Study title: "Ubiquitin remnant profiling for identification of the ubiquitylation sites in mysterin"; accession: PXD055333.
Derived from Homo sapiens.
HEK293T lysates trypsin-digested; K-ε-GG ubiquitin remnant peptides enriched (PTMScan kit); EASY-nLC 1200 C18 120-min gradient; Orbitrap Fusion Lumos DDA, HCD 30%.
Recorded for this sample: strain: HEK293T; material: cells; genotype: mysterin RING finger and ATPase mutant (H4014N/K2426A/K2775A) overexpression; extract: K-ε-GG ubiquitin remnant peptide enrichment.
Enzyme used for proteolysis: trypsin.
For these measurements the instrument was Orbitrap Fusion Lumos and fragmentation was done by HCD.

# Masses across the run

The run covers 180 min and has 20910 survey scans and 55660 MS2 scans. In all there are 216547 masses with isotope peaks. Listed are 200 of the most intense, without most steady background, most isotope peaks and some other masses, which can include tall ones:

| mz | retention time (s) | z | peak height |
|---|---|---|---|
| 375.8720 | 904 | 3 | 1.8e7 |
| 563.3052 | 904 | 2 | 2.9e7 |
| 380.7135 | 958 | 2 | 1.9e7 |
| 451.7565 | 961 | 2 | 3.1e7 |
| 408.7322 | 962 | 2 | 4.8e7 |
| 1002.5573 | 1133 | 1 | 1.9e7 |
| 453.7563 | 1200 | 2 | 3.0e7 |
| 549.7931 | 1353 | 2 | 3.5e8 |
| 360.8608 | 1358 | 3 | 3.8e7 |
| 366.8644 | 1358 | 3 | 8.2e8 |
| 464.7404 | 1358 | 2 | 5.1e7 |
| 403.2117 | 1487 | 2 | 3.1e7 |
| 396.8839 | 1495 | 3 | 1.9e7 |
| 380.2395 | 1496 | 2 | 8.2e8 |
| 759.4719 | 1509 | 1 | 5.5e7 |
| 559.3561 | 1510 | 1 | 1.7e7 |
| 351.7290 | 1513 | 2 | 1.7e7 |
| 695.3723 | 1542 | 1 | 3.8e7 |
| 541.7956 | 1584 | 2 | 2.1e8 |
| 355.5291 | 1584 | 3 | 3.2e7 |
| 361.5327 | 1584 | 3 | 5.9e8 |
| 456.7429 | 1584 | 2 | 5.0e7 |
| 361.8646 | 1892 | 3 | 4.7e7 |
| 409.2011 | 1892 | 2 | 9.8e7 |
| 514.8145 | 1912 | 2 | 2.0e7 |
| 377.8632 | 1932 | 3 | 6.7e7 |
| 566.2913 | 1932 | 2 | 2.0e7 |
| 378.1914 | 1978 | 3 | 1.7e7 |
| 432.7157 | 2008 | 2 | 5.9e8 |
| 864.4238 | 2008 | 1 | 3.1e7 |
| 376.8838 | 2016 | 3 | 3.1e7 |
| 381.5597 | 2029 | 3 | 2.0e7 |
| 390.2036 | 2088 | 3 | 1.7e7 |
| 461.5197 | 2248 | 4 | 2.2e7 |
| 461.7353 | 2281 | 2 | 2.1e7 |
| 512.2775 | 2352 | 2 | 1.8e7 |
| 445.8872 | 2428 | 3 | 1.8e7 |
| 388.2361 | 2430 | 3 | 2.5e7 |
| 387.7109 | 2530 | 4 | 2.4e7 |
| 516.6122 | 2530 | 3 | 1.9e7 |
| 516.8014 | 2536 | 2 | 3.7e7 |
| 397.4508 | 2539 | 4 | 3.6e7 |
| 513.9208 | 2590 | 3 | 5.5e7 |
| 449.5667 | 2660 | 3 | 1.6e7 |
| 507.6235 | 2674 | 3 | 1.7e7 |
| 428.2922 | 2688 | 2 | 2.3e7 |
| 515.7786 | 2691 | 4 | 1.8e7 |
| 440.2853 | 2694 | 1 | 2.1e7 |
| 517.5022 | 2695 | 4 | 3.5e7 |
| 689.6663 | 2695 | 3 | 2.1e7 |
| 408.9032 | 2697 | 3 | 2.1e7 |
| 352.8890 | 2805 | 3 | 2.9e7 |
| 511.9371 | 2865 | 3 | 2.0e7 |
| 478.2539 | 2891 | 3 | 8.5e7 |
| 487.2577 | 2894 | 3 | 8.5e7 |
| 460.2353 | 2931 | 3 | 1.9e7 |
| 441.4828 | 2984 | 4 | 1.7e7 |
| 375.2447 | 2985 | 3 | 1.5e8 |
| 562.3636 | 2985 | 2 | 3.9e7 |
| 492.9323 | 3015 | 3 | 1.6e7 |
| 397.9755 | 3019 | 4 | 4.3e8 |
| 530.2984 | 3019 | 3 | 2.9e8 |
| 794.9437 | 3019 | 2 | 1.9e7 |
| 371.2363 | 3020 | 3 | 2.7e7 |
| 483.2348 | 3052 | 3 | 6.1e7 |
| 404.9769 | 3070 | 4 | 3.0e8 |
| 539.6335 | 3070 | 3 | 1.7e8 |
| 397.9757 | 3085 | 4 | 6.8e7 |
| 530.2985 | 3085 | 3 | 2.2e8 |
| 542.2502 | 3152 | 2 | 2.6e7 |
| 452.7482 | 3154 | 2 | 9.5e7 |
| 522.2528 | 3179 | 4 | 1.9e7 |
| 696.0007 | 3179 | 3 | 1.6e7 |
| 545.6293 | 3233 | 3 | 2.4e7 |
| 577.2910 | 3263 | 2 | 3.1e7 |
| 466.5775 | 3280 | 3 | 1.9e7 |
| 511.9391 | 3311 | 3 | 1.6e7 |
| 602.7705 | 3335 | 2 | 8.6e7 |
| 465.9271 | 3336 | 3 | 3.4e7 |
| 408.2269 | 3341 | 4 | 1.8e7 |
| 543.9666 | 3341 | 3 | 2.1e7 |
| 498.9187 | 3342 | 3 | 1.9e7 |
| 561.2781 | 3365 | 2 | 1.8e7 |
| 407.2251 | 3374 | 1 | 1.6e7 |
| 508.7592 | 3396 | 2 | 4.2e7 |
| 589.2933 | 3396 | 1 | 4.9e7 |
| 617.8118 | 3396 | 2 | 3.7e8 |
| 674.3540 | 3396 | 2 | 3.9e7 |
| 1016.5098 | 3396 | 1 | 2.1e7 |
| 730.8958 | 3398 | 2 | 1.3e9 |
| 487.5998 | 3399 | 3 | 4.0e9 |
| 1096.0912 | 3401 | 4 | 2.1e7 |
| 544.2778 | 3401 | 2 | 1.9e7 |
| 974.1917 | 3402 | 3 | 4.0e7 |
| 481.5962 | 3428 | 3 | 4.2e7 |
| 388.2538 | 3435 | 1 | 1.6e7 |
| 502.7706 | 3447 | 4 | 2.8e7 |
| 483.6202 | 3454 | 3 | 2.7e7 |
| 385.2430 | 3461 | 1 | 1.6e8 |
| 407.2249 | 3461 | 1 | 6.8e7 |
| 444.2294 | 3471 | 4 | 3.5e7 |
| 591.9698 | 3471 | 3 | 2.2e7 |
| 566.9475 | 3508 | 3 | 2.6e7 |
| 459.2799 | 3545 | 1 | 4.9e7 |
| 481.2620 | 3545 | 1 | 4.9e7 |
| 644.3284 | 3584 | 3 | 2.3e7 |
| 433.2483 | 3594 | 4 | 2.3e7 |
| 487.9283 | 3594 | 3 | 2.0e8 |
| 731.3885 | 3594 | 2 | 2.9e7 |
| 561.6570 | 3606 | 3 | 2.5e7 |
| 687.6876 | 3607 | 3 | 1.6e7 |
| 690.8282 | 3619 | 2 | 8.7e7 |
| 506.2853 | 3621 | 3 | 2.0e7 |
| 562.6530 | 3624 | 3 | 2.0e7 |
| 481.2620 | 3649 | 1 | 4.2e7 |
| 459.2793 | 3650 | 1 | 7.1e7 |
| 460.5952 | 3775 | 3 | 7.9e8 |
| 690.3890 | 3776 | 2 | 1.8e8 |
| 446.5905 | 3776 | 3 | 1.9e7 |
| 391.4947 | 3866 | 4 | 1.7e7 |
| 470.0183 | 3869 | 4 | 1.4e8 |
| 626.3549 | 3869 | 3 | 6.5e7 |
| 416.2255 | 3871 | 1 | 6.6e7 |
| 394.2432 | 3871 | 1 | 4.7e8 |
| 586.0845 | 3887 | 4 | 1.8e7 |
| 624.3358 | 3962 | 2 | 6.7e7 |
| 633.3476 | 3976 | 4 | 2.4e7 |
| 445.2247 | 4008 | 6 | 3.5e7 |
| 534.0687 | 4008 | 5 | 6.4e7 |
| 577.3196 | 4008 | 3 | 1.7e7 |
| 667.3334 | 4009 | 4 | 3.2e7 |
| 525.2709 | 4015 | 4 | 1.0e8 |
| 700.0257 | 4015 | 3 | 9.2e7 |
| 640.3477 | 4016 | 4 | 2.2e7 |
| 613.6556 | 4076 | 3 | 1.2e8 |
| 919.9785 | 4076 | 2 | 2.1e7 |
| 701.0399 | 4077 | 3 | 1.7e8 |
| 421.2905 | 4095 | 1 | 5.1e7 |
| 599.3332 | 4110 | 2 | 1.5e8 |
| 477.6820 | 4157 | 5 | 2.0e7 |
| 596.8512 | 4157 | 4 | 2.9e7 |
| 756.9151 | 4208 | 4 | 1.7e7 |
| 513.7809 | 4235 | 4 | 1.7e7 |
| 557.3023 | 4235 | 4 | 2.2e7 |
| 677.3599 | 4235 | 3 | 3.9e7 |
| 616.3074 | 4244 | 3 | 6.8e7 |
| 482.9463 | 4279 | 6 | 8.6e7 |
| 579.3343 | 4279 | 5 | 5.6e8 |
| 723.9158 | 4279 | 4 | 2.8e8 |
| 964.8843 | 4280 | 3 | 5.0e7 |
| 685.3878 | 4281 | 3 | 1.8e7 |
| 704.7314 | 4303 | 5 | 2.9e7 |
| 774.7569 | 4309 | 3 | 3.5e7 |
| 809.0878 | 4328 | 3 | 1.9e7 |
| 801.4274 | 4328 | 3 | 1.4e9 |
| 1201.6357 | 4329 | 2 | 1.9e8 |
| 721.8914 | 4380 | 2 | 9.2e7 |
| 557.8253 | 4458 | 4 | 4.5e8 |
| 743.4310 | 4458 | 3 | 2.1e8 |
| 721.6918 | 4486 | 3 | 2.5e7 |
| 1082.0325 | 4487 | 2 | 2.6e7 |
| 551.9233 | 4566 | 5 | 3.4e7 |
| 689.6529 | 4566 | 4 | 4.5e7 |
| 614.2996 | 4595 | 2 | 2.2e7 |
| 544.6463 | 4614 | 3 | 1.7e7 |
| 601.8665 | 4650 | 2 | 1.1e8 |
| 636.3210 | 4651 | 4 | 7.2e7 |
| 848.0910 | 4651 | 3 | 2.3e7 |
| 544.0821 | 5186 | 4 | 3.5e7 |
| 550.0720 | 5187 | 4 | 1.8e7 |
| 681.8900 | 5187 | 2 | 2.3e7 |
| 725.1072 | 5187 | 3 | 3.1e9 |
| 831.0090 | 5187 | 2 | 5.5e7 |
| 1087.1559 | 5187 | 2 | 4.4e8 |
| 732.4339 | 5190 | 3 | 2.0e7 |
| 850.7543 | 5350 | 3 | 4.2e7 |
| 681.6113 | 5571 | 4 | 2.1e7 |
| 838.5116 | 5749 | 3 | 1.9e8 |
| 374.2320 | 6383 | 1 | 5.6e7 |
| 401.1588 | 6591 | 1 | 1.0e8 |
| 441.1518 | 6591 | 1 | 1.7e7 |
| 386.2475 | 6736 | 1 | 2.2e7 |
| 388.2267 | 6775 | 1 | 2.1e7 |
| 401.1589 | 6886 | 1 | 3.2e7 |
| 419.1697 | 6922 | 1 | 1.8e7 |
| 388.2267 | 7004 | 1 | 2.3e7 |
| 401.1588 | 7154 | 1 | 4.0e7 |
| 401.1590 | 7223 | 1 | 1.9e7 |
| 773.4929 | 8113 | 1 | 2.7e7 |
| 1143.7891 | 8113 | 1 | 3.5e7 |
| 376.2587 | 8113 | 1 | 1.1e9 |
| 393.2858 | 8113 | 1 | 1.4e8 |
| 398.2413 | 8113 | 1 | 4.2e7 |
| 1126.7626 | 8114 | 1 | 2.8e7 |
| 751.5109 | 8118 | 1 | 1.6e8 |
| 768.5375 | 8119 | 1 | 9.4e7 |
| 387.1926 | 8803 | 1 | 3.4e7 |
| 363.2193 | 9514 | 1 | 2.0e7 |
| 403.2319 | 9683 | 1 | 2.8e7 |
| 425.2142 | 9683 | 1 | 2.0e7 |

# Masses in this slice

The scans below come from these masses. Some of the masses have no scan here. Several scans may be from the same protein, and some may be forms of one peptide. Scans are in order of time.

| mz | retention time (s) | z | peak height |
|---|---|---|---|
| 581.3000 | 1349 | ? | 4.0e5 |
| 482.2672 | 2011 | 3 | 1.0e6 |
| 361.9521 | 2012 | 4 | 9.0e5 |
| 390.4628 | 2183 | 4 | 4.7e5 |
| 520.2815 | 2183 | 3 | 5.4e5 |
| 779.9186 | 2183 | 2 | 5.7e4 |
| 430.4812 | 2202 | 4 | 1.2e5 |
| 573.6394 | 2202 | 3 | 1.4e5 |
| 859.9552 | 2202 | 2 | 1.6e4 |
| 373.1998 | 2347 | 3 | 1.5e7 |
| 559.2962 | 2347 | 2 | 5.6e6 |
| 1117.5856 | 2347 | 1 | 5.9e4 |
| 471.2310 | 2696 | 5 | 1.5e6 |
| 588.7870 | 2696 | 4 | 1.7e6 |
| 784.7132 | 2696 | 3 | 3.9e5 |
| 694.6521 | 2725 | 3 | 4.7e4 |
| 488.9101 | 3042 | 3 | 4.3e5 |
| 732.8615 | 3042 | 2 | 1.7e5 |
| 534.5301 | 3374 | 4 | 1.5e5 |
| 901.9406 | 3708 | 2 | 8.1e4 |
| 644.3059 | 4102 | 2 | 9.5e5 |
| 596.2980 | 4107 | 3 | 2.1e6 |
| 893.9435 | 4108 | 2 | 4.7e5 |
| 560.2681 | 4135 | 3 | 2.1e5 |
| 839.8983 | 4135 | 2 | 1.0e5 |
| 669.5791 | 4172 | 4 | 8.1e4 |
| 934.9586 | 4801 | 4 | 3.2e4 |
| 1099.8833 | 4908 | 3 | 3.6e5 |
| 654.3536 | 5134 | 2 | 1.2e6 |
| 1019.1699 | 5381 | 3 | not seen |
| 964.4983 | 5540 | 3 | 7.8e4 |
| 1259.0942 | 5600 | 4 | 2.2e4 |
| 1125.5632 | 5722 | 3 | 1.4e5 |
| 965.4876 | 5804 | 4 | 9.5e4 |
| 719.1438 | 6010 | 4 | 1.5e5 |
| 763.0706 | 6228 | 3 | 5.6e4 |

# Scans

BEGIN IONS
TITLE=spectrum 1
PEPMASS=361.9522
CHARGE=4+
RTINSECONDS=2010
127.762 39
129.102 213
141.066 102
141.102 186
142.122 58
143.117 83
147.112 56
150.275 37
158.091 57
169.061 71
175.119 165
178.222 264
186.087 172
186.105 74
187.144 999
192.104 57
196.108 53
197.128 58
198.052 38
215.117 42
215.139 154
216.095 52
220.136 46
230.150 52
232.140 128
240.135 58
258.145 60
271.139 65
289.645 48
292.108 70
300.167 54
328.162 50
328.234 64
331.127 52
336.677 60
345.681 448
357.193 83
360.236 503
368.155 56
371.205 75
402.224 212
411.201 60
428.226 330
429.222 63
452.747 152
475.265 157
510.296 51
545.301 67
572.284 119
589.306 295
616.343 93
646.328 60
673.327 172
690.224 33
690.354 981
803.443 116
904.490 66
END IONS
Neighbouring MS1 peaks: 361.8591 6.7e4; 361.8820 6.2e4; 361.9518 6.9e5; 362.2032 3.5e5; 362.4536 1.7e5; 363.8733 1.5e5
Fragment matches:
* 175.119 = y1 +R
* 232.140 = y2 +G
* 360.236 = y3 +K
* 475.265 = y4 +D
* 589.306 = y5 +N
* 690.354 = y6 +T
* 345.681 = y6^2+
* 803.443 = y7 +I
* 402.224 = y7^2+
* 904.490 = y8 +T
* 452.747 = y8^2+
* 186.087 = b2 +AN
* 428.226 = b3 +K[+114.0429]
* 215.117 = y2-NH3
* 572.284 = y5-NH3
* 673.327 = y6-NH3
* 336.677 = y6-H2O^2+
* 169.061 = b2-NH3
* 411.201 = b3-NH3
* 158.091 = a2
* 187.144 = internal IT-CO
* 197.128 = internal IT-H2O
* 215.139 = internal IT
* 331.127 = internal TND
Proposed peptide: ANK[+114.0429]ITITNDKGR [firm]
From: Heat shock 70 kDa protein 1A (HSPA1A, P0DMV8) (or a close relative)

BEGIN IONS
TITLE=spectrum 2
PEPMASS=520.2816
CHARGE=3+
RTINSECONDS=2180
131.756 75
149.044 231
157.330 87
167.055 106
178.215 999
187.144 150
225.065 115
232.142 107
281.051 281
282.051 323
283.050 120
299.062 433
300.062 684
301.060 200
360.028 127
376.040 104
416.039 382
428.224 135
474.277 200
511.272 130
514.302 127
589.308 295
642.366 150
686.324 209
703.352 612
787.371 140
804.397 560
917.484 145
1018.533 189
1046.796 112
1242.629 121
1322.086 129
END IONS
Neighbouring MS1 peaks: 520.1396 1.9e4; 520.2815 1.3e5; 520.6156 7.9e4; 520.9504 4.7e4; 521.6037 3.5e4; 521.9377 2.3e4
Relative to scan 1, this peptide measures about 114.04 Da heavier. Shared peaks include scan 1's b3 and y2. Shifted by that mass: that scan's y3 to 474.277, y4 to 589.308, y5 to 703.352, y6 to 804.397, y7 to 917.484.
Fragment matches:
* 232.142 = y2 +GR
* 474.277 = y3 +K[+114.0429]
* 589.308 = y4 +D
* 703.352 = y5 +N
* 804.397 = y6 +T
* 917.484 = y7 +I
* 1018.533 = y8 +T
* 428.224 = b3 +ANK[+114.0429]
* 642.366 = b5 +IT
* 686.324 = y5-NH3
* 787.371 = y6-NH3
Proposed peptide: ANK[+114.0429]ITITNDK[+114.0429]GR [good]
From: Heat shock 70 kDa protein 1A (HSPA1A, P0DMV8) (or a close relative)

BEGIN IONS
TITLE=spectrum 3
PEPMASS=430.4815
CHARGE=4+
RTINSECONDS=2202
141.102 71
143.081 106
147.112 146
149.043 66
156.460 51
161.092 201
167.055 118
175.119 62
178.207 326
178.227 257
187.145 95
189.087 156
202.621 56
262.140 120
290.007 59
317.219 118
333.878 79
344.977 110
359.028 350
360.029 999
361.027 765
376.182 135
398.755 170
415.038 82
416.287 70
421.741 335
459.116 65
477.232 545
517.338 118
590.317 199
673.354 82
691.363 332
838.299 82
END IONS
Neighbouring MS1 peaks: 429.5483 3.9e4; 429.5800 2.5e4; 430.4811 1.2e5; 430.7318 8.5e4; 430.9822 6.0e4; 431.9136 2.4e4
Fragment matches:
* 147.112 = y1 +K
* 262.140 = y2 +D
* 376.182 = y3 +N
* 477.232 = y4 +T
* 590.317 = y5 +I
* 691.363 = y6 +T
* 189.087 = b2 +ST
* 673.354 = y6-H2O
* 161.092 = a2
Proposed peptide: STGK[+114.0429]ANK[+114.0429]ITITNDK [good]
From: Heat shock 70 kDa protein 1A (HSPA1A, P0DMV8) (or a close relative)

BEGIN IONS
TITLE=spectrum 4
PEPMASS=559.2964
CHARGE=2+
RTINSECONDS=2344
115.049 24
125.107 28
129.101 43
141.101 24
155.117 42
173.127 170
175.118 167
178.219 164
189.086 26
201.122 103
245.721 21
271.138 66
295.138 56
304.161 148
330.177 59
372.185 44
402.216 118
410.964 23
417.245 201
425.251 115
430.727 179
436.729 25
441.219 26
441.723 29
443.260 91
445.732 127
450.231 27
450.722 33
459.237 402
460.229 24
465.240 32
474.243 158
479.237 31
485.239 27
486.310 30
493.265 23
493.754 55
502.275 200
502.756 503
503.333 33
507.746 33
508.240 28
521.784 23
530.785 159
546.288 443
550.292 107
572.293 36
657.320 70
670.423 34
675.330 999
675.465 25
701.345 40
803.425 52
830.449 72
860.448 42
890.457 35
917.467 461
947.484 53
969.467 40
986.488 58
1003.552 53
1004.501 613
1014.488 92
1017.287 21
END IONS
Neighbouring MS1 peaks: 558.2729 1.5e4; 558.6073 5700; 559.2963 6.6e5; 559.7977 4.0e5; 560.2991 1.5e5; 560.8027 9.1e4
Fragment matches:
* 175.118 = y1 +R
* 304.161 = y2 +E
* 417.245 = y3 +I
* 546.288 = y4 +E
* 675.330 = y5 +E
* 917.467 = y6 +K[+114.0429]
* 459.237 = y6^2+
* 1004.501 = y7 +S
* 502.756 = y7^2+
* 201.122 = b2 +LS
* 443.260 = b3 +K[+114.0429]
* 701.345 = b5 +EE
* 657.320 = y5-H2O
* 450.231 = y6-H2O^2+
* 450.722 = y6-NH3^2+
* 986.488 = y7-H2O
* 425.251 = b3-H2O
* 173.127 = a2
* 550.292 = parent-H2O^2+
* 330.177 = internal SK[+114.0429]
* 372.185 = internal K[+114.0429]E
Proposed peptide: LSK[+114.0429]EEIER [firm]
From: Heat shock 70 kDa protein 1A (HSPA1A, P0DMV8) (or a close relative)

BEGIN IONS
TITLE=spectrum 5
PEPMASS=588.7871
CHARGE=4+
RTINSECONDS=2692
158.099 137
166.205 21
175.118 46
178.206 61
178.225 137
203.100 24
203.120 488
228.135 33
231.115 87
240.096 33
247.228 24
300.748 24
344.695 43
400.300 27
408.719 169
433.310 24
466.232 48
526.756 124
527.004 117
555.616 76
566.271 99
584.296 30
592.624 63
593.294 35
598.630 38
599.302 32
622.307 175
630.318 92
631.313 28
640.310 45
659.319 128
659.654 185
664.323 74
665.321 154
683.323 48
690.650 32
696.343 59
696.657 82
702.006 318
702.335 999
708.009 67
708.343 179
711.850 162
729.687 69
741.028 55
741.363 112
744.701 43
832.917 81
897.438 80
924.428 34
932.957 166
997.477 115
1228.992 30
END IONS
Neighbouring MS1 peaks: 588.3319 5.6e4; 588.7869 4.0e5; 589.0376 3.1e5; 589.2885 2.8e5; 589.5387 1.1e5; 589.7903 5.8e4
Fragment matches:
* 175.118 = y1 +R
* 408.719 = y6^2+
* 466.232 = y7^2+ +D
* 566.271 = y9^2+ +AE
* 630.318 = y10^2+ +K
* 711.850 = y11^2+ +Y
* 832.917 = y12^2+ +K[+114.0429]
* 555.616 = y12^3+
* 897.438 = y13^2+ +E
* 598.630 = y13^3+
* 932.957 = y14^2+ +A
* 622.307 = y14^3+
* 997.477 = y15^2+ +E
* 665.321 = y15^3+
* 708.009 = y16^3+ +Q
* 741.028 = y17^3+ +V
* 231.115 = b2 +MV
* 702.335 = b11-H2O^2+
* 203.120 = a2
* 228.135 = internal VQ
* 741.363 = y17^3+ isotope
Proposed peptide: MVQEAEK[+114.0429]YKAEDEVQRER [firm]
From: Heat shock 70 kDa protein 1A (HSPA1A, P0DMV8)

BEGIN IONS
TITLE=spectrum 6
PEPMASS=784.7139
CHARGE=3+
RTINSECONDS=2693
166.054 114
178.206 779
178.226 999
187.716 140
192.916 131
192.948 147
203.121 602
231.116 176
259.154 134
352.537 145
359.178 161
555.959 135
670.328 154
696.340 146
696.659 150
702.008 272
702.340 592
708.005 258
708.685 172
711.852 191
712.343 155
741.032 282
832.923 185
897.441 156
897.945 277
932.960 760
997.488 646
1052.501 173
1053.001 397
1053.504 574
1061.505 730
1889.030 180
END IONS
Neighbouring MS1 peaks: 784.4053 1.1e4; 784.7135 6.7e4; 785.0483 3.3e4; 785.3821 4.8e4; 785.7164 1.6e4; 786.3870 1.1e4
The same neutral mass as scan 5, at another charge and at about the same time. The peaks in common include that scan's b2, y11^2+, y12^2+, y13^2+, y14^2+, y15^2+, y16^3+ and y17^3+.
Fragment matches:
* 711.852 = y11^2+
* 832.923 = y12^2+ +K[+114.0429]
* 897.441 = y13^2+ +E
* 932.960 = y14^2+ +A
* 997.488 = y15^2+ +E
* 1061.505 = y16^2+ +Q
* 708.005 = y16^3+
* 741.032 = y17^3+ +V
* 231.116 = b2 +MV
* 359.178 = b3 +Q
* 1052.501 = y16-H2O^2+
* 1053.001 = y16-NH3^2+
* 702.340 = b11-H2O^2+
* 203.121 = a2
* 897.945 = y13^2+ isotope
* 1053.504 = y16-NH3^2+ isotope
Proposed peptide: MVQEAEK[+114.0429]YKAEDEVQRER [good]
From: Heat shock 70 kDa protein 1A (HSPA1A, P0DMV8)

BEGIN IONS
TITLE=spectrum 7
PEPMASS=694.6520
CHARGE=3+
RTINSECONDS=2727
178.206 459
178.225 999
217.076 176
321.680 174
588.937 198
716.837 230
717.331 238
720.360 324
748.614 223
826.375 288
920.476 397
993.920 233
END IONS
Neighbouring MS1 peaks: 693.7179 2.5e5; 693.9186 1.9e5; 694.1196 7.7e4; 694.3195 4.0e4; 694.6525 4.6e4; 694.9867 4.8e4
Fragment matches:
* 720.360 = y5
* 920.476 = y7 +SL
* 826.375 = y14^2+
Proposed peptide: QSSQPAETDSMSLSEK[+114.0429]SR [tentative]
From: Zinc finger C3HC-type protein 1 (ZC3HC1, Q86WB0), if the peptide is right

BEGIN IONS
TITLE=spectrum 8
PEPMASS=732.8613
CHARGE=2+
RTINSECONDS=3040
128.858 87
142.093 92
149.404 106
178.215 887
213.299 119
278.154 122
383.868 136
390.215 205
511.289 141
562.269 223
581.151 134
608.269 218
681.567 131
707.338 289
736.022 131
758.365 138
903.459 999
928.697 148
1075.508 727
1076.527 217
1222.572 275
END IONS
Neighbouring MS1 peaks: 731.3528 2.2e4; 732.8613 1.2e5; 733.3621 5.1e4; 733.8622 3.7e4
Fragment matches:
* 278.154 = y2 +MK
* 608.269 = y5 +QSD
* 707.338 = y6 +V
* 903.459 = y8 +PV
* 1075.508 = y10 +GD
* 1222.572 = y11 +F
* 390.215 = b2 +K[+114.0429]F
* 562.269 = b4 +GD
* 511.289 = internal PVVQS
Proposed peptide: K[+114.0429]FGDPVVQSDMK [firm]
From: Heat shock 70 kDa protein 1A (HSPA1A, P0DMV8)

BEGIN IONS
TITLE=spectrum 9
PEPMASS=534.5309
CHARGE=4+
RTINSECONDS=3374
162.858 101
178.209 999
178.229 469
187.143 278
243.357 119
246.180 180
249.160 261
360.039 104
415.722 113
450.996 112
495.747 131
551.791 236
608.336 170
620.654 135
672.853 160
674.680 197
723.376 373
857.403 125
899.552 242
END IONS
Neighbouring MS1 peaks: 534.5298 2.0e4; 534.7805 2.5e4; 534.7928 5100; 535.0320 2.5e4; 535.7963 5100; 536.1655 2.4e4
Fragment matches:
* 246.180 = y2 +VK
* 551.791 = y9^2+
* 608.336 = y10^2+ +L
* 672.853 = y11^2+ +E
* 723.376 = y12^2+ +T
* 674.680 = y16^3+
* 249.160 = a2
Proposed peptide: IYGNK[+114.0429]TELLVDRDEEVK [good]
From: Ethanolamine kinase 1 (ETNK1, Q9HBU6)

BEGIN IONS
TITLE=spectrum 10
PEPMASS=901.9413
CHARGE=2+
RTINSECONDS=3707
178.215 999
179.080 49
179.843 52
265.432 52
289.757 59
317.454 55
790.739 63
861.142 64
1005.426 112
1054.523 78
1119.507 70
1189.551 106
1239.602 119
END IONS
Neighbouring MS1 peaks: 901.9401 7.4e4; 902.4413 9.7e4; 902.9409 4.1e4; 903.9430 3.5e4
Fragment matches:
* 1005.426 = y8
* 1189.551 = y10 +AL
* 1054.523 = y9-CH4SO
* 1239.602 = y11-CH4SO
Proposed peptide: VSAK[+114.0429]NALESYAFNM[+15.9949]K [tentative]
From: Heat shock 70 kDa protein 1A (HSPA1A, P0DMV8), if the peptide is right

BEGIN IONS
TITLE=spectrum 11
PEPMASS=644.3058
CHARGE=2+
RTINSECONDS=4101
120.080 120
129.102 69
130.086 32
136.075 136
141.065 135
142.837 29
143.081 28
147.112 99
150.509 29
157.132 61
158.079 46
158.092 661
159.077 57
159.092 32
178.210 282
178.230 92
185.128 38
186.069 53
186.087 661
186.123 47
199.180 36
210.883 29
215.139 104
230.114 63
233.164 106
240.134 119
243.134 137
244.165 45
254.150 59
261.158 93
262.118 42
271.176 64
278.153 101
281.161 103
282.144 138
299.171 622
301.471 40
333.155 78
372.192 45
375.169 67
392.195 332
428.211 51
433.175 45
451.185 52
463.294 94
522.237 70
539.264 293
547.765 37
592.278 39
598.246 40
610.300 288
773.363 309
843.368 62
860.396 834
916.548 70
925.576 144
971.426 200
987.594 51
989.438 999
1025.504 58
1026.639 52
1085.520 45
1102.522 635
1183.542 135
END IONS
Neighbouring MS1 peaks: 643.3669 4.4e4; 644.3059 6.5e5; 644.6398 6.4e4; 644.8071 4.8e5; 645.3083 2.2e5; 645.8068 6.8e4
Fragment matches:
* 147.112 = y1 +K
* 278.153 = y2 +M
* 392.195 = y3 +N
* 539.264 = y4 +F
* 610.300 = y5 +A
* 773.363 = y6 +Y
* 860.396 = y7 +S
* 989.438 = y8 +E
* 1102.522 = y9 +L
* 186.087 = b2 +NA
* 299.171 = b3 +L
* 428.211 = b4 +E
* 129.102 = y1-H2O
* 130.086 = y1-NH3
* 375.169 = y3-NH3
* 522.237 = y4-NH3
* 843.368 = y7-NH3
* 971.426 = y8-H2O
* 281.161 = b3-H2O
* 282.144 = b3-NH3
* 158.092 = a2
* 271.176 = a3
* 157.132 = internal AL-CO
* 185.128 = internal AL
* 215.139 = internal LE-CO
* 243.134 = internal LE
* 262.118 = internal FN
* 333.155 = internal AFN
* 451.185 = internal ESYA
* 120.080 = imm. F
* 136.075 = imm. Y
Proposed peptide: NALESYAFNMK [firm]
From: Heat shock 70 kDa protein 1A (HSPA1A, P0DMV8) (or a close relative)

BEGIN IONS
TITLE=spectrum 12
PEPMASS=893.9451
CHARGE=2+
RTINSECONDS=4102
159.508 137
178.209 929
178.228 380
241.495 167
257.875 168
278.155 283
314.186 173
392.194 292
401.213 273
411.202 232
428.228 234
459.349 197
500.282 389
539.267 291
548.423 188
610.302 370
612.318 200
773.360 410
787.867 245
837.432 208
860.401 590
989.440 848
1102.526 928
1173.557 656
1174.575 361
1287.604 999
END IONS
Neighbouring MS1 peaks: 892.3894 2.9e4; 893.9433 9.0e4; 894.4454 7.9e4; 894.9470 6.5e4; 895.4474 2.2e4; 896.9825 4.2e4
Relative to scan 11, this peptide measures about 499.28 Da heavier. Shared peaks include scan 11's y2, y3, y4, y5, y6, y7, y8 and y9.
Fragment matches:
* 278.155 = y2 +MK
* 392.194 = y3 +N
* 539.267 = y4 +F
* 610.302 = y5 +A
* 773.360 = y6 +Y
* 860.401 = y7 +S
* 989.440 = y8 +E
* 1102.526 = y9 +L
* 1173.557 = y10 +A
* 1287.604 = y11 +N
* 500.282 = b4
* 401.213 = internal SAK[+114.0429]
* 428.228 = internal AK[+114.0429]N
Proposed peptide: VSAK[+114.0429]NALESYAFNMK [firm]
From: Heat shock 70 kDa protein 1A (HSPA1A, P0DMV8)

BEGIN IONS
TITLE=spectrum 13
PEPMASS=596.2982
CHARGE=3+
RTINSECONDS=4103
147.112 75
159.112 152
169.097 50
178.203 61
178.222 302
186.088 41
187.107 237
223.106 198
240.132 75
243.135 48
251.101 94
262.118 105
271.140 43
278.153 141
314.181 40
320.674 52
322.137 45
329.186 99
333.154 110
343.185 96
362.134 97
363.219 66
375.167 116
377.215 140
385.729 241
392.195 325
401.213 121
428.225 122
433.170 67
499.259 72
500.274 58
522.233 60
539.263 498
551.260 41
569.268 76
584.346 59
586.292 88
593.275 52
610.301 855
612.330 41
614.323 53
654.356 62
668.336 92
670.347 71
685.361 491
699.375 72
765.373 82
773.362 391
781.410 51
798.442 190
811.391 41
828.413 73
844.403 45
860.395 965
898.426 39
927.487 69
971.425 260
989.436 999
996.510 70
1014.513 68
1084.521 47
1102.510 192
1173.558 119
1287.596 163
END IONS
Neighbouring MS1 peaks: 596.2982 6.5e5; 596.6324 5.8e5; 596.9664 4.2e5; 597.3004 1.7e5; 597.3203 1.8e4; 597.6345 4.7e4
The same neutral mass as scan 12, at another charge and at about the same time. Recurring here: that scan's y4, y5, y6, y7, y8, y9, y10 and y11.
Fragment matches:
* 147.112 = y1 +K
* 278.153 = y2 +M
* 392.195 = y3 +N
* 539.263 = y4 +F
* 610.301 = y5 +A
* 773.362 = y6 +Y
* 860.395 = y7 +S
* 989.436 = y8 +E
* 1102.510 = y9 +L
* 1173.558 = y10 +A
* 1287.596 = y11 +N
* 765.373 = y12^2+ +K[+114.0429]
* 844.403 = y14^2+ +SA
* 187.107 = b2 +VS
* 614.323 = b5 +AK[+114.0429]N
* 685.361 = b6 +A
* 343.185 = b6^2+
* 798.442 = b7 +L
* 927.487 = b8 +E
* 1014.513 = b9 +S
* 375.167 = y3-NH3
* 522.233 = y4-NH3
* 593.275 = y5-NH3
* 971.425 = y8-H2O
* 1084.521 = y9-H2O
* 169.097 = b2-H2O
* 240.132 = b3-H2O
* 668.336 = b6-NH3
* 781.410 = b7-NH3
* 996.510 = b9-H2O
* 159.112 = a2
* 186.088 = internal NA
* 223.106 = internal SY-CO
* 243.135 = internal LE
* 251.101 = internal SY
* 262.118 = internal FN
* 314.181 = internal AK[+114.0429]
* 322.137 = internal SYA
* 333.154 = internal AFN
* 401.213 = internal SAK[+114.0429]
* 428.225 = internal AK[+114.0429]N
* 499.259 = internal AK[+114.0429]NA
Proposed peptide: VSAK[+114.0429]NALESYAFNMK [firm]
From: Heat shock 70 kDa protein 1A (HSPA1A, P0DMV8)

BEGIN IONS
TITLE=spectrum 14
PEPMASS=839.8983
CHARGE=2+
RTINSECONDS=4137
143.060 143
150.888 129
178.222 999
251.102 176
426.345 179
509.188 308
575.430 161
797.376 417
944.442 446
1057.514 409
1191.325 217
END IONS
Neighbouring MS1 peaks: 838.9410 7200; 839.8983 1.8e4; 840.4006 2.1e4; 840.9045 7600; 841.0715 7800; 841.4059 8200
Fragment matches:
* 797.376 = y5
* 944.442 = y6 +F
* 1057.514 = y7 +I
* 251.102 = b2 +SY
* 509.188 = b4 +EE
Proposed peptide: SYEEIIFGK[+114.0429]YC[+57.0215]R [good]
From: Transcription factor HIVEP2 (HIVEP2, P31629)

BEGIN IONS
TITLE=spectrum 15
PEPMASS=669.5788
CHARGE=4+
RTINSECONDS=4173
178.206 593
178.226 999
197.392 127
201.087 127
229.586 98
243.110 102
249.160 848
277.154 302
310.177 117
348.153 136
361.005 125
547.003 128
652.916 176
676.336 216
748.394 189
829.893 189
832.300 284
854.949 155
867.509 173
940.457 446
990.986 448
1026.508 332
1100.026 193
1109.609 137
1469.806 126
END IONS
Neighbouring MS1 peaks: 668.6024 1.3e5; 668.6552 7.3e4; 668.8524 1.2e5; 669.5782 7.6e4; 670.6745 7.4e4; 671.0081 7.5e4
Fragment matches: nothing assigned
Proposed peptide: not identified

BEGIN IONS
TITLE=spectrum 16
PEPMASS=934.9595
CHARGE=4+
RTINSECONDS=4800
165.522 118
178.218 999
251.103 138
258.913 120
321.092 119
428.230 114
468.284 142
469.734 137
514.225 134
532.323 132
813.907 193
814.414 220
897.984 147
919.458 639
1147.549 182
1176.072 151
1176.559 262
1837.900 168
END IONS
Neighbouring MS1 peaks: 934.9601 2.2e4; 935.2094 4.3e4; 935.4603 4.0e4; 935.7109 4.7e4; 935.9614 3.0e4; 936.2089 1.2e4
Fragment matches:
* 813.907 = y14^2+
* 1837.900 = y16 +PN
* 919.458 = y16^2+
* 1147.549 = y20^2+
* 1176.072 = y21^2+ +G
* 468.284 = b5
* 814.414 = y14^2+ isotope
Proposed peptide: SGIPLPNESSQYIGPDMLPNPSLNTK[+114.0429]ADDSHTVK [tentative]; else SGIPLPNESSQYIGPDMLPNPSLNTKADDSHTVK[+114.0429] [speculative]
Localization is not certain.
From: Transcription factor HIVEP2 (HIVEP2, P31629), if the peptide is right

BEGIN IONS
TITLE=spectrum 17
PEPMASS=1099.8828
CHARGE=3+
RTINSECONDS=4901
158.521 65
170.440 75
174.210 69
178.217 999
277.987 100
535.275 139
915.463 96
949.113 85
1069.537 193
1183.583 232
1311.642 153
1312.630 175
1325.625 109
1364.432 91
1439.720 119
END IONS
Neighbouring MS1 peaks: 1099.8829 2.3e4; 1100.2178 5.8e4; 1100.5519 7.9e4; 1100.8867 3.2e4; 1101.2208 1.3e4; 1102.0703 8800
Fragment matches:
* 915.463 = y10
* 1069.537 = y12 +PG
* 535.275 = y12^2+
* 1183.583 = y14 +GG
* 1311.642 = y16 +GA
* 1439.720 = y17 +Q
Proposed peptide: K[+114.0429]ELEQVC[+57.0215]NPIISGLYQGAGGPGPGGFGAQGPK [tentative]
From: Heat shock 70 kDa protein 1A (HSPA1A, P0DMV8), if the peptide is right

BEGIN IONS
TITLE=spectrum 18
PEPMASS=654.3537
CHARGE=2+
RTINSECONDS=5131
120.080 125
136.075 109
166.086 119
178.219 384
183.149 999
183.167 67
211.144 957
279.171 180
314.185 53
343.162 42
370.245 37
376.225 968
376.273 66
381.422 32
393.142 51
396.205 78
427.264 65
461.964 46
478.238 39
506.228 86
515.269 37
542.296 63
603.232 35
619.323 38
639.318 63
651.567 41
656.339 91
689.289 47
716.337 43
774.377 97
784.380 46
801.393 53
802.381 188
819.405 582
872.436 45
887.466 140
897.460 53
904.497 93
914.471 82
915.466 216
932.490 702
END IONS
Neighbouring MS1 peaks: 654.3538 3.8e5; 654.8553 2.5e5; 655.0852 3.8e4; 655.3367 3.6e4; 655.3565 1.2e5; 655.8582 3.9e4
Fragment matches:
* 166.086 = y1 +F
* 279.171 = y2 +I
* 376.225 = y3 +P
* 314.185 = b2 +AK[+114.0429]
* 427.264 = b3 +I
* 542.296 = b4 +D
* 656.339 = b5 +N
* 819.405 = b6 +Y
* 932.490 = b7 +I
* 515.269 = b8^2+ +P
* 639.318 = b5-NH3
* 801.393 = b6-H2O
* 802.381 = b6-NH3
* 914.471 = b7-H2O
* 915.466 = b7-NH3
* 904.497 = a7
* 183.149 = internal IP-CO
* 211.144 = internal IP
* 343.162 = internal IDN
* 393.142 = internal DNY
* 506.228 = internal IDNY
* 120.080 = imm. F
* 136.075 = imm. Y
Proposed peptide: AK[+114.0429]IDNYIPIF [firm]
From: V-type proton ATPase subunit d 1 (ATP6V0D1, P61421)

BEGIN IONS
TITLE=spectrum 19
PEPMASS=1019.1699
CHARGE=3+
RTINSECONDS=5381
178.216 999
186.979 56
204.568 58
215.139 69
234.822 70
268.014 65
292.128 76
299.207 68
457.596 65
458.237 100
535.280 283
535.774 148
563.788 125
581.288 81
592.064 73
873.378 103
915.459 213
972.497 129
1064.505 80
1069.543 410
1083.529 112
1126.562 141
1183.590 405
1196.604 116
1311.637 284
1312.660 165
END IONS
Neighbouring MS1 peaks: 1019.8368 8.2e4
Fragment matches:
* 915.459 = y10
* 458.237 = y10^2+
* 972.497 = y11 +G
* 1069.543 = y12 +P
* 535.280 = y12^2+
* 1126.562 = y13 +G
* 563.788 = y13^2+
* 1183.590 = y14 +G
* 1311.637 = y16 +GA
* 873.378 = b7
* 1083.529 = b9 +PI
* 1196.604 = b10 +I
* 581.288 = b5-H2O
* 215.139 = a2
* 292.128 = internal YQ
Proposed peptide: ELEQVC[+57.0215]NPIISGLYQGAGGPGPGGFGAQGPK [good]
From: Heat shock 70 kDa protein 1A (HSPA1A, P0DMV8)

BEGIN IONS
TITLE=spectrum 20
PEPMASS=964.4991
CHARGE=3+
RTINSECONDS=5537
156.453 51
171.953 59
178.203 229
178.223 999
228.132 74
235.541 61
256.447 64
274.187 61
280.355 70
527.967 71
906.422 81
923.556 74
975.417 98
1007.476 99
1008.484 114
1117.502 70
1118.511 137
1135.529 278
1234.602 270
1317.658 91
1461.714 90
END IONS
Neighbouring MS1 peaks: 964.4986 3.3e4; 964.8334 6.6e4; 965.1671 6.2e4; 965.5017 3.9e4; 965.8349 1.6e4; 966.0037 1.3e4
Fragment matches:
* 1007.476 = y8
* 1135.529 = y9 +Q
* 1234.602 = y10 +V
* 1461.714 = y12 +NL
* 1317.658 = b12
* 1117.502 = y9-H2O
* 1118.511 = y9-NH3
* 228.132 = internal AGV
* 1008.484 = y8 isotope
Proposed peptide: GLK[+114.0429]AGVLSQADYLNLVQC[+57.0215]ETLEDLK [tentative]
From: V-type proton ATPase subunit d 1 (ATP6V0D1, P61421), if the peptide is right

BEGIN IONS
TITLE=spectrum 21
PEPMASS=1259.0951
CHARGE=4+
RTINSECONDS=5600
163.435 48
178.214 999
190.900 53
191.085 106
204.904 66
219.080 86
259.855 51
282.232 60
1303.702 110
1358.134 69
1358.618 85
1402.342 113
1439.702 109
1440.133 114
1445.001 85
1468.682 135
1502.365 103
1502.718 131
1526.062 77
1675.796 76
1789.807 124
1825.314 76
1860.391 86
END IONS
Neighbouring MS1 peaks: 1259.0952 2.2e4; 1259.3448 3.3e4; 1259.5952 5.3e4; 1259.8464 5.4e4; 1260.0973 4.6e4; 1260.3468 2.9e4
Fragment matches: nothing assigned
Proposed peptide: unidentified

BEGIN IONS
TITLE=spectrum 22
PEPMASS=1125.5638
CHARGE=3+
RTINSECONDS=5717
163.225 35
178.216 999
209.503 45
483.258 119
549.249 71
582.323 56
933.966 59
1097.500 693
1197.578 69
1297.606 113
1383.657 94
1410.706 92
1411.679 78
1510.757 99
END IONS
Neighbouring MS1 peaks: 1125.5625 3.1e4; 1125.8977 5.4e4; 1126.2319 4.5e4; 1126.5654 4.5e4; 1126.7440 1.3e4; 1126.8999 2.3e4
Fragment matches:
* 1097.500 = y9
* 549.249 = y9^2+
* 1297.606 = y11 +TV
* 1410.706 = y12 +I
* 1383.657 = b11
* 483.258 = internal PVTNA
* 582.323 = internal PVTNAV
Proposed peptide: MK[+114.0429]EIAEAYLGYPVTNAVITVPAYFNDSQR [tentative]
From: Heat shock 70 kDa protein 1A (HSPA1A, P0DMV8), if the peptide is right

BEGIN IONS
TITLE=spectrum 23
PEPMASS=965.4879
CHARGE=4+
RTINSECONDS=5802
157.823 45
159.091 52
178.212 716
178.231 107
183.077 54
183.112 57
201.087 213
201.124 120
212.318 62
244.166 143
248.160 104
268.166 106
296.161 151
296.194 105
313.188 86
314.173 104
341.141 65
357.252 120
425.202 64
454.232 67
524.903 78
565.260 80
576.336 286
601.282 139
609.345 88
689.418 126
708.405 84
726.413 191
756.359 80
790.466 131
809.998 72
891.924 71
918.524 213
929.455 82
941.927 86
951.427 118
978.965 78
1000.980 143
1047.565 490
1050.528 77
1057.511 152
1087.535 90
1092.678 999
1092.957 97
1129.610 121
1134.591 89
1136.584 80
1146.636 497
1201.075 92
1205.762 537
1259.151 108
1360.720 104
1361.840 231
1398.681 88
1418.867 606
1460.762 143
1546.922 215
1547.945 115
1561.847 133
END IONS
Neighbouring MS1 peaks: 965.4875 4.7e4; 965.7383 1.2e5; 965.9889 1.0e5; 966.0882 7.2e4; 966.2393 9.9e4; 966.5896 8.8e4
Fragment matches:
* 248.160 = y2 +TK
* 576.336 = y5 +SQL
* 689.418 = y6 +L
* 790.466 = y7 +T
* 918.524 = y8 +Q
* 1047.565 = y9 +E
* 1146.636 = y10 +V
* 1561.847 = y14
* 201.087 = b2 +EA
* 314.173 = b3 +I
* 601.282 = b6 +ESA
* 1057.511 = b28^3+
* 1129.610 = y10-NH3
* 183.077 = b2-H2O
* 296.161 = b3-H2O
* 425.202 = b4-H2O
* 313.188 = internal NVV
* 159.091 = imm. W
Proposed peptide: EAIESAIGGNAYQHSK[+114.0429]VNQWTTNVVEQTLSQLTK [good]
From: Dynein light chain Tctex-type 1 (DYNLT1, P63172)
Likely co-fragmented peptide: VTIAQGGVLPNIQAVLLPK (2+, m/z 966.09): b2 201.124, y2 244.166, y3 357.252, b8 726.413, y10 1092.678, y11 1205.762, y14 1418.867, y15 1546.922

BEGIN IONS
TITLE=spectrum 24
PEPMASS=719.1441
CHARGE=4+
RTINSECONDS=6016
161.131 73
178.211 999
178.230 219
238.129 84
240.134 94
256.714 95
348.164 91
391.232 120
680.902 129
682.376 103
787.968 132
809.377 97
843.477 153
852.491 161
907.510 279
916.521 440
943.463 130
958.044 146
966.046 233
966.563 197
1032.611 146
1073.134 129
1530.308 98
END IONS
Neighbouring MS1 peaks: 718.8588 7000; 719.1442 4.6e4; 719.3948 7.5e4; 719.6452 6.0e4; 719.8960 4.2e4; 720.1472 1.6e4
Fragment matches:
* 391.232 = y3 +PFK
* 1032.611 = y8
* 680.902 = y11^2+ +SQL
* 787.968 = y13^2+ +TL
* 916.521 = y15^2+ +EQ
* 966.046 = y16^2+ +V
* 943.463 = b8
* 843.477 = y14-NH3^2+
* 907.510 = y15-H2O^2+
Proposed peptide: VNQWTTNVVEQTLSQLTK[+114.0429]LGKPFK [tentative]; else VNQWTTNVVEQTLSQLTKLGK[+114.0429]PFK [tentative]
Localization is not certain.
From: Dynein light chain Tctex-type 1 (DYNLT1, P63172)

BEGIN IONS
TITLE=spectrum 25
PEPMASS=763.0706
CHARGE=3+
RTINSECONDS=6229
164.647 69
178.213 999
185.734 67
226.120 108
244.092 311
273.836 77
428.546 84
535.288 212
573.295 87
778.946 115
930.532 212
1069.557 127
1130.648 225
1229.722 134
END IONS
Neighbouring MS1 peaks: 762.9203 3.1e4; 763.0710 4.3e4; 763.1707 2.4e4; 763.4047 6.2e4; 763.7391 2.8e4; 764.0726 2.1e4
Fragment matches:
* 930.532 = y7
* 1130.648 = y9 +TV
* 1229.722 = y10 +V
* 244.092 = b2 +DQ
Proposed peptide: DQVELVENMVTVGK[+114.0429]TILER [tentative]
From: Adenosine 5'-monophosphoramidase HINT3 (HINT3, Q9NQE9), if the peptide is right

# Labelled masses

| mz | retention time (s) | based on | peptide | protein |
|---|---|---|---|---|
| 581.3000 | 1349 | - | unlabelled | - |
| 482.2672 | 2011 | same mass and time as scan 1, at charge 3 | ANK[+114.0429]ITITNDKGR | HSPA1A (or a close relative) |
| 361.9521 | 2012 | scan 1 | ANK[+114.0429]ITITNDKGR | HSPA1A (or a close relative) |
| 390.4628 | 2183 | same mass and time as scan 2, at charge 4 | ANK[+114.0429]ITITNDK[+114.0429]GR | HSPA1A (or a close relative) |
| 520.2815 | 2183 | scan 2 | ANK[+114.0429]ITITNDK[+114.0429]GR | HSPA1A (or a close relative) |
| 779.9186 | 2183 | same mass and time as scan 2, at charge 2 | ANK[+114.0429]ITITNDK[+114.0429]GR | HSPA1A (or a close relative) |
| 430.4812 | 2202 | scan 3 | STGK[+114.0429]ANK[+114.0429]ITITNDK | HSPA1A (or a close relative) |
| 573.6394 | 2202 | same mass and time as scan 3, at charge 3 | STGK[+114.0429]ANK[+114.0429]ITITNDK | HSPA1A (or a close relative) |
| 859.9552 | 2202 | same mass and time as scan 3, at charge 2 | STGK[+114.0429]ANK[+114.0429]ITITNDK | HSPA1A (or a close relative) |
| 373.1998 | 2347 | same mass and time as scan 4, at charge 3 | LSK[+114.0429]EEIER | HSPA1A (or a close relative) |
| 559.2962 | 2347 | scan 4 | LSK[+114.0429]EEIER | HSPA1A (or a close relative) |
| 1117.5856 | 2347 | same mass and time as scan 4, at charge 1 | LSK[+114.0429]EEIER | HSPA1A (or a close relative) |
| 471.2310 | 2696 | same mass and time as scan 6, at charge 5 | MVQEAEK[+114.0429]YKAEDEVQRER | HSPA1A |
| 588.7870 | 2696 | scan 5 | MVQEAEK[+114.0429]YKAEDEVQRER | HSPA1A |
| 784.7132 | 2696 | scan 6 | MVQEAEK[+114.0429]YKAEDEVQRER | HSPA1A |
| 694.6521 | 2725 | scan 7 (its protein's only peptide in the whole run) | QSSQPAETDSMSLSEK[+114.0429]SR (uncertain) | ZC3HC1, if the peptide is right (rests on one peptide) |
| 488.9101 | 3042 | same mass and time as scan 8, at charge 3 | K[+114.0429]FGDPVVQSDMK | HSPA1A |
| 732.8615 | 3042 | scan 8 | K[+114.0429]FGDPVVQSDMK | HSPA1A |
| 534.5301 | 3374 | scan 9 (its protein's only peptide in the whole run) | IYGNK[+114.0429]TELLVDRDEEVK | ETNK1 (rests on one peptide) |
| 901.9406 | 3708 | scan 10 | VSAK[+114.0429]NALESYAFNM[+15.9949]K (uncertain) | HSPA1A, if the peptide is right |
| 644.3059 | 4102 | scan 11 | NALESYAFNMK | HSPA1A (or a close relative) |
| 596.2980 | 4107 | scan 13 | VSAK[+114.0429]NALESYAFNMK | HSPA1A |
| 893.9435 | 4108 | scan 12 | VSAK[+114.0429]NALESYAFNMK | HSPA1A |
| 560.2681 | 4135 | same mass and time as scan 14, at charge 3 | SYEEIIFGK[+114.0429]YC[+57.0215]R | HIVEP2 |
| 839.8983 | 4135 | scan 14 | SYEEIIFGK[+114.0429]YC[+57.0215]R | HIVEP2 |
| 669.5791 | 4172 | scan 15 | unlabelled | - |
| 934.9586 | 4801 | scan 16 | SGIPLPNESSQYIGPDMLPNPSLNTK[+114.0429]ADDSHTVK (uncertain) | HIVEP2, if the peptide is right |
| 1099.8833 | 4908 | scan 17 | K[+114.0429]ELEQVC[+57.0215]NPIISGLYQGAGGPGPGGFGAQGPK (uncertain) | HSPA1A, if the peptide is right |
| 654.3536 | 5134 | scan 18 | AK[+114.0429]IDNYIPIF | ATP6V0D1 |
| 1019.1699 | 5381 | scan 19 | ELEQVC[+57.0215]NPIISGLYQGAGGPGPGGFGAQGPK | HSPA1A |
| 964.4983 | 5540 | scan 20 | GLK[+114.0429]AGVLSQADYLNLVQC[+57.0215]ETLEDLK (uncertain) | ATP6V0D1, if the peptide is right |
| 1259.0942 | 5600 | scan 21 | unlabelled | - |
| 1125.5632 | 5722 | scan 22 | MK[+114.0429]EIAEAYLGYPVTNAVITVPAYFNDSQR (uncertain) | HSPA1A, if the peptide is right |
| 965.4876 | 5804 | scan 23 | EAIESAIGGNAYQHSK[+114.0429]VNQWTTNVVEQTLSQLTK | DYNLT1 |
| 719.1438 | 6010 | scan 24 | VNQWTTNVVEQTLSQLTK[+114.0429]LGKPFK (site uncertain) | DYNLT1 |
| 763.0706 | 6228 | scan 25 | DQVELVENMVTVGK[+114.0429]TILER (uncertain) | HINT3, if the peptide is right |

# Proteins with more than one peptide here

- Scans 1, 2, 3, 4, 5, 6, 8, 11, 12, 13 and 19: 8 peptides of Heat shock 70 kDa protein 1A (HSPA1A, P0DMV8). These scans cover residues 77-88, 494-550 and 598-628 of its 641 residues. 4 of the peptides could also come from a close relative. Scans 10, 17 and 22 may belong here too.
- Scans 23 and 24: 2 peptides of Dynein light chain Tctex-type 1 (DYNLT1, P63172). These scans cover residues 23-62 of its 113 residues.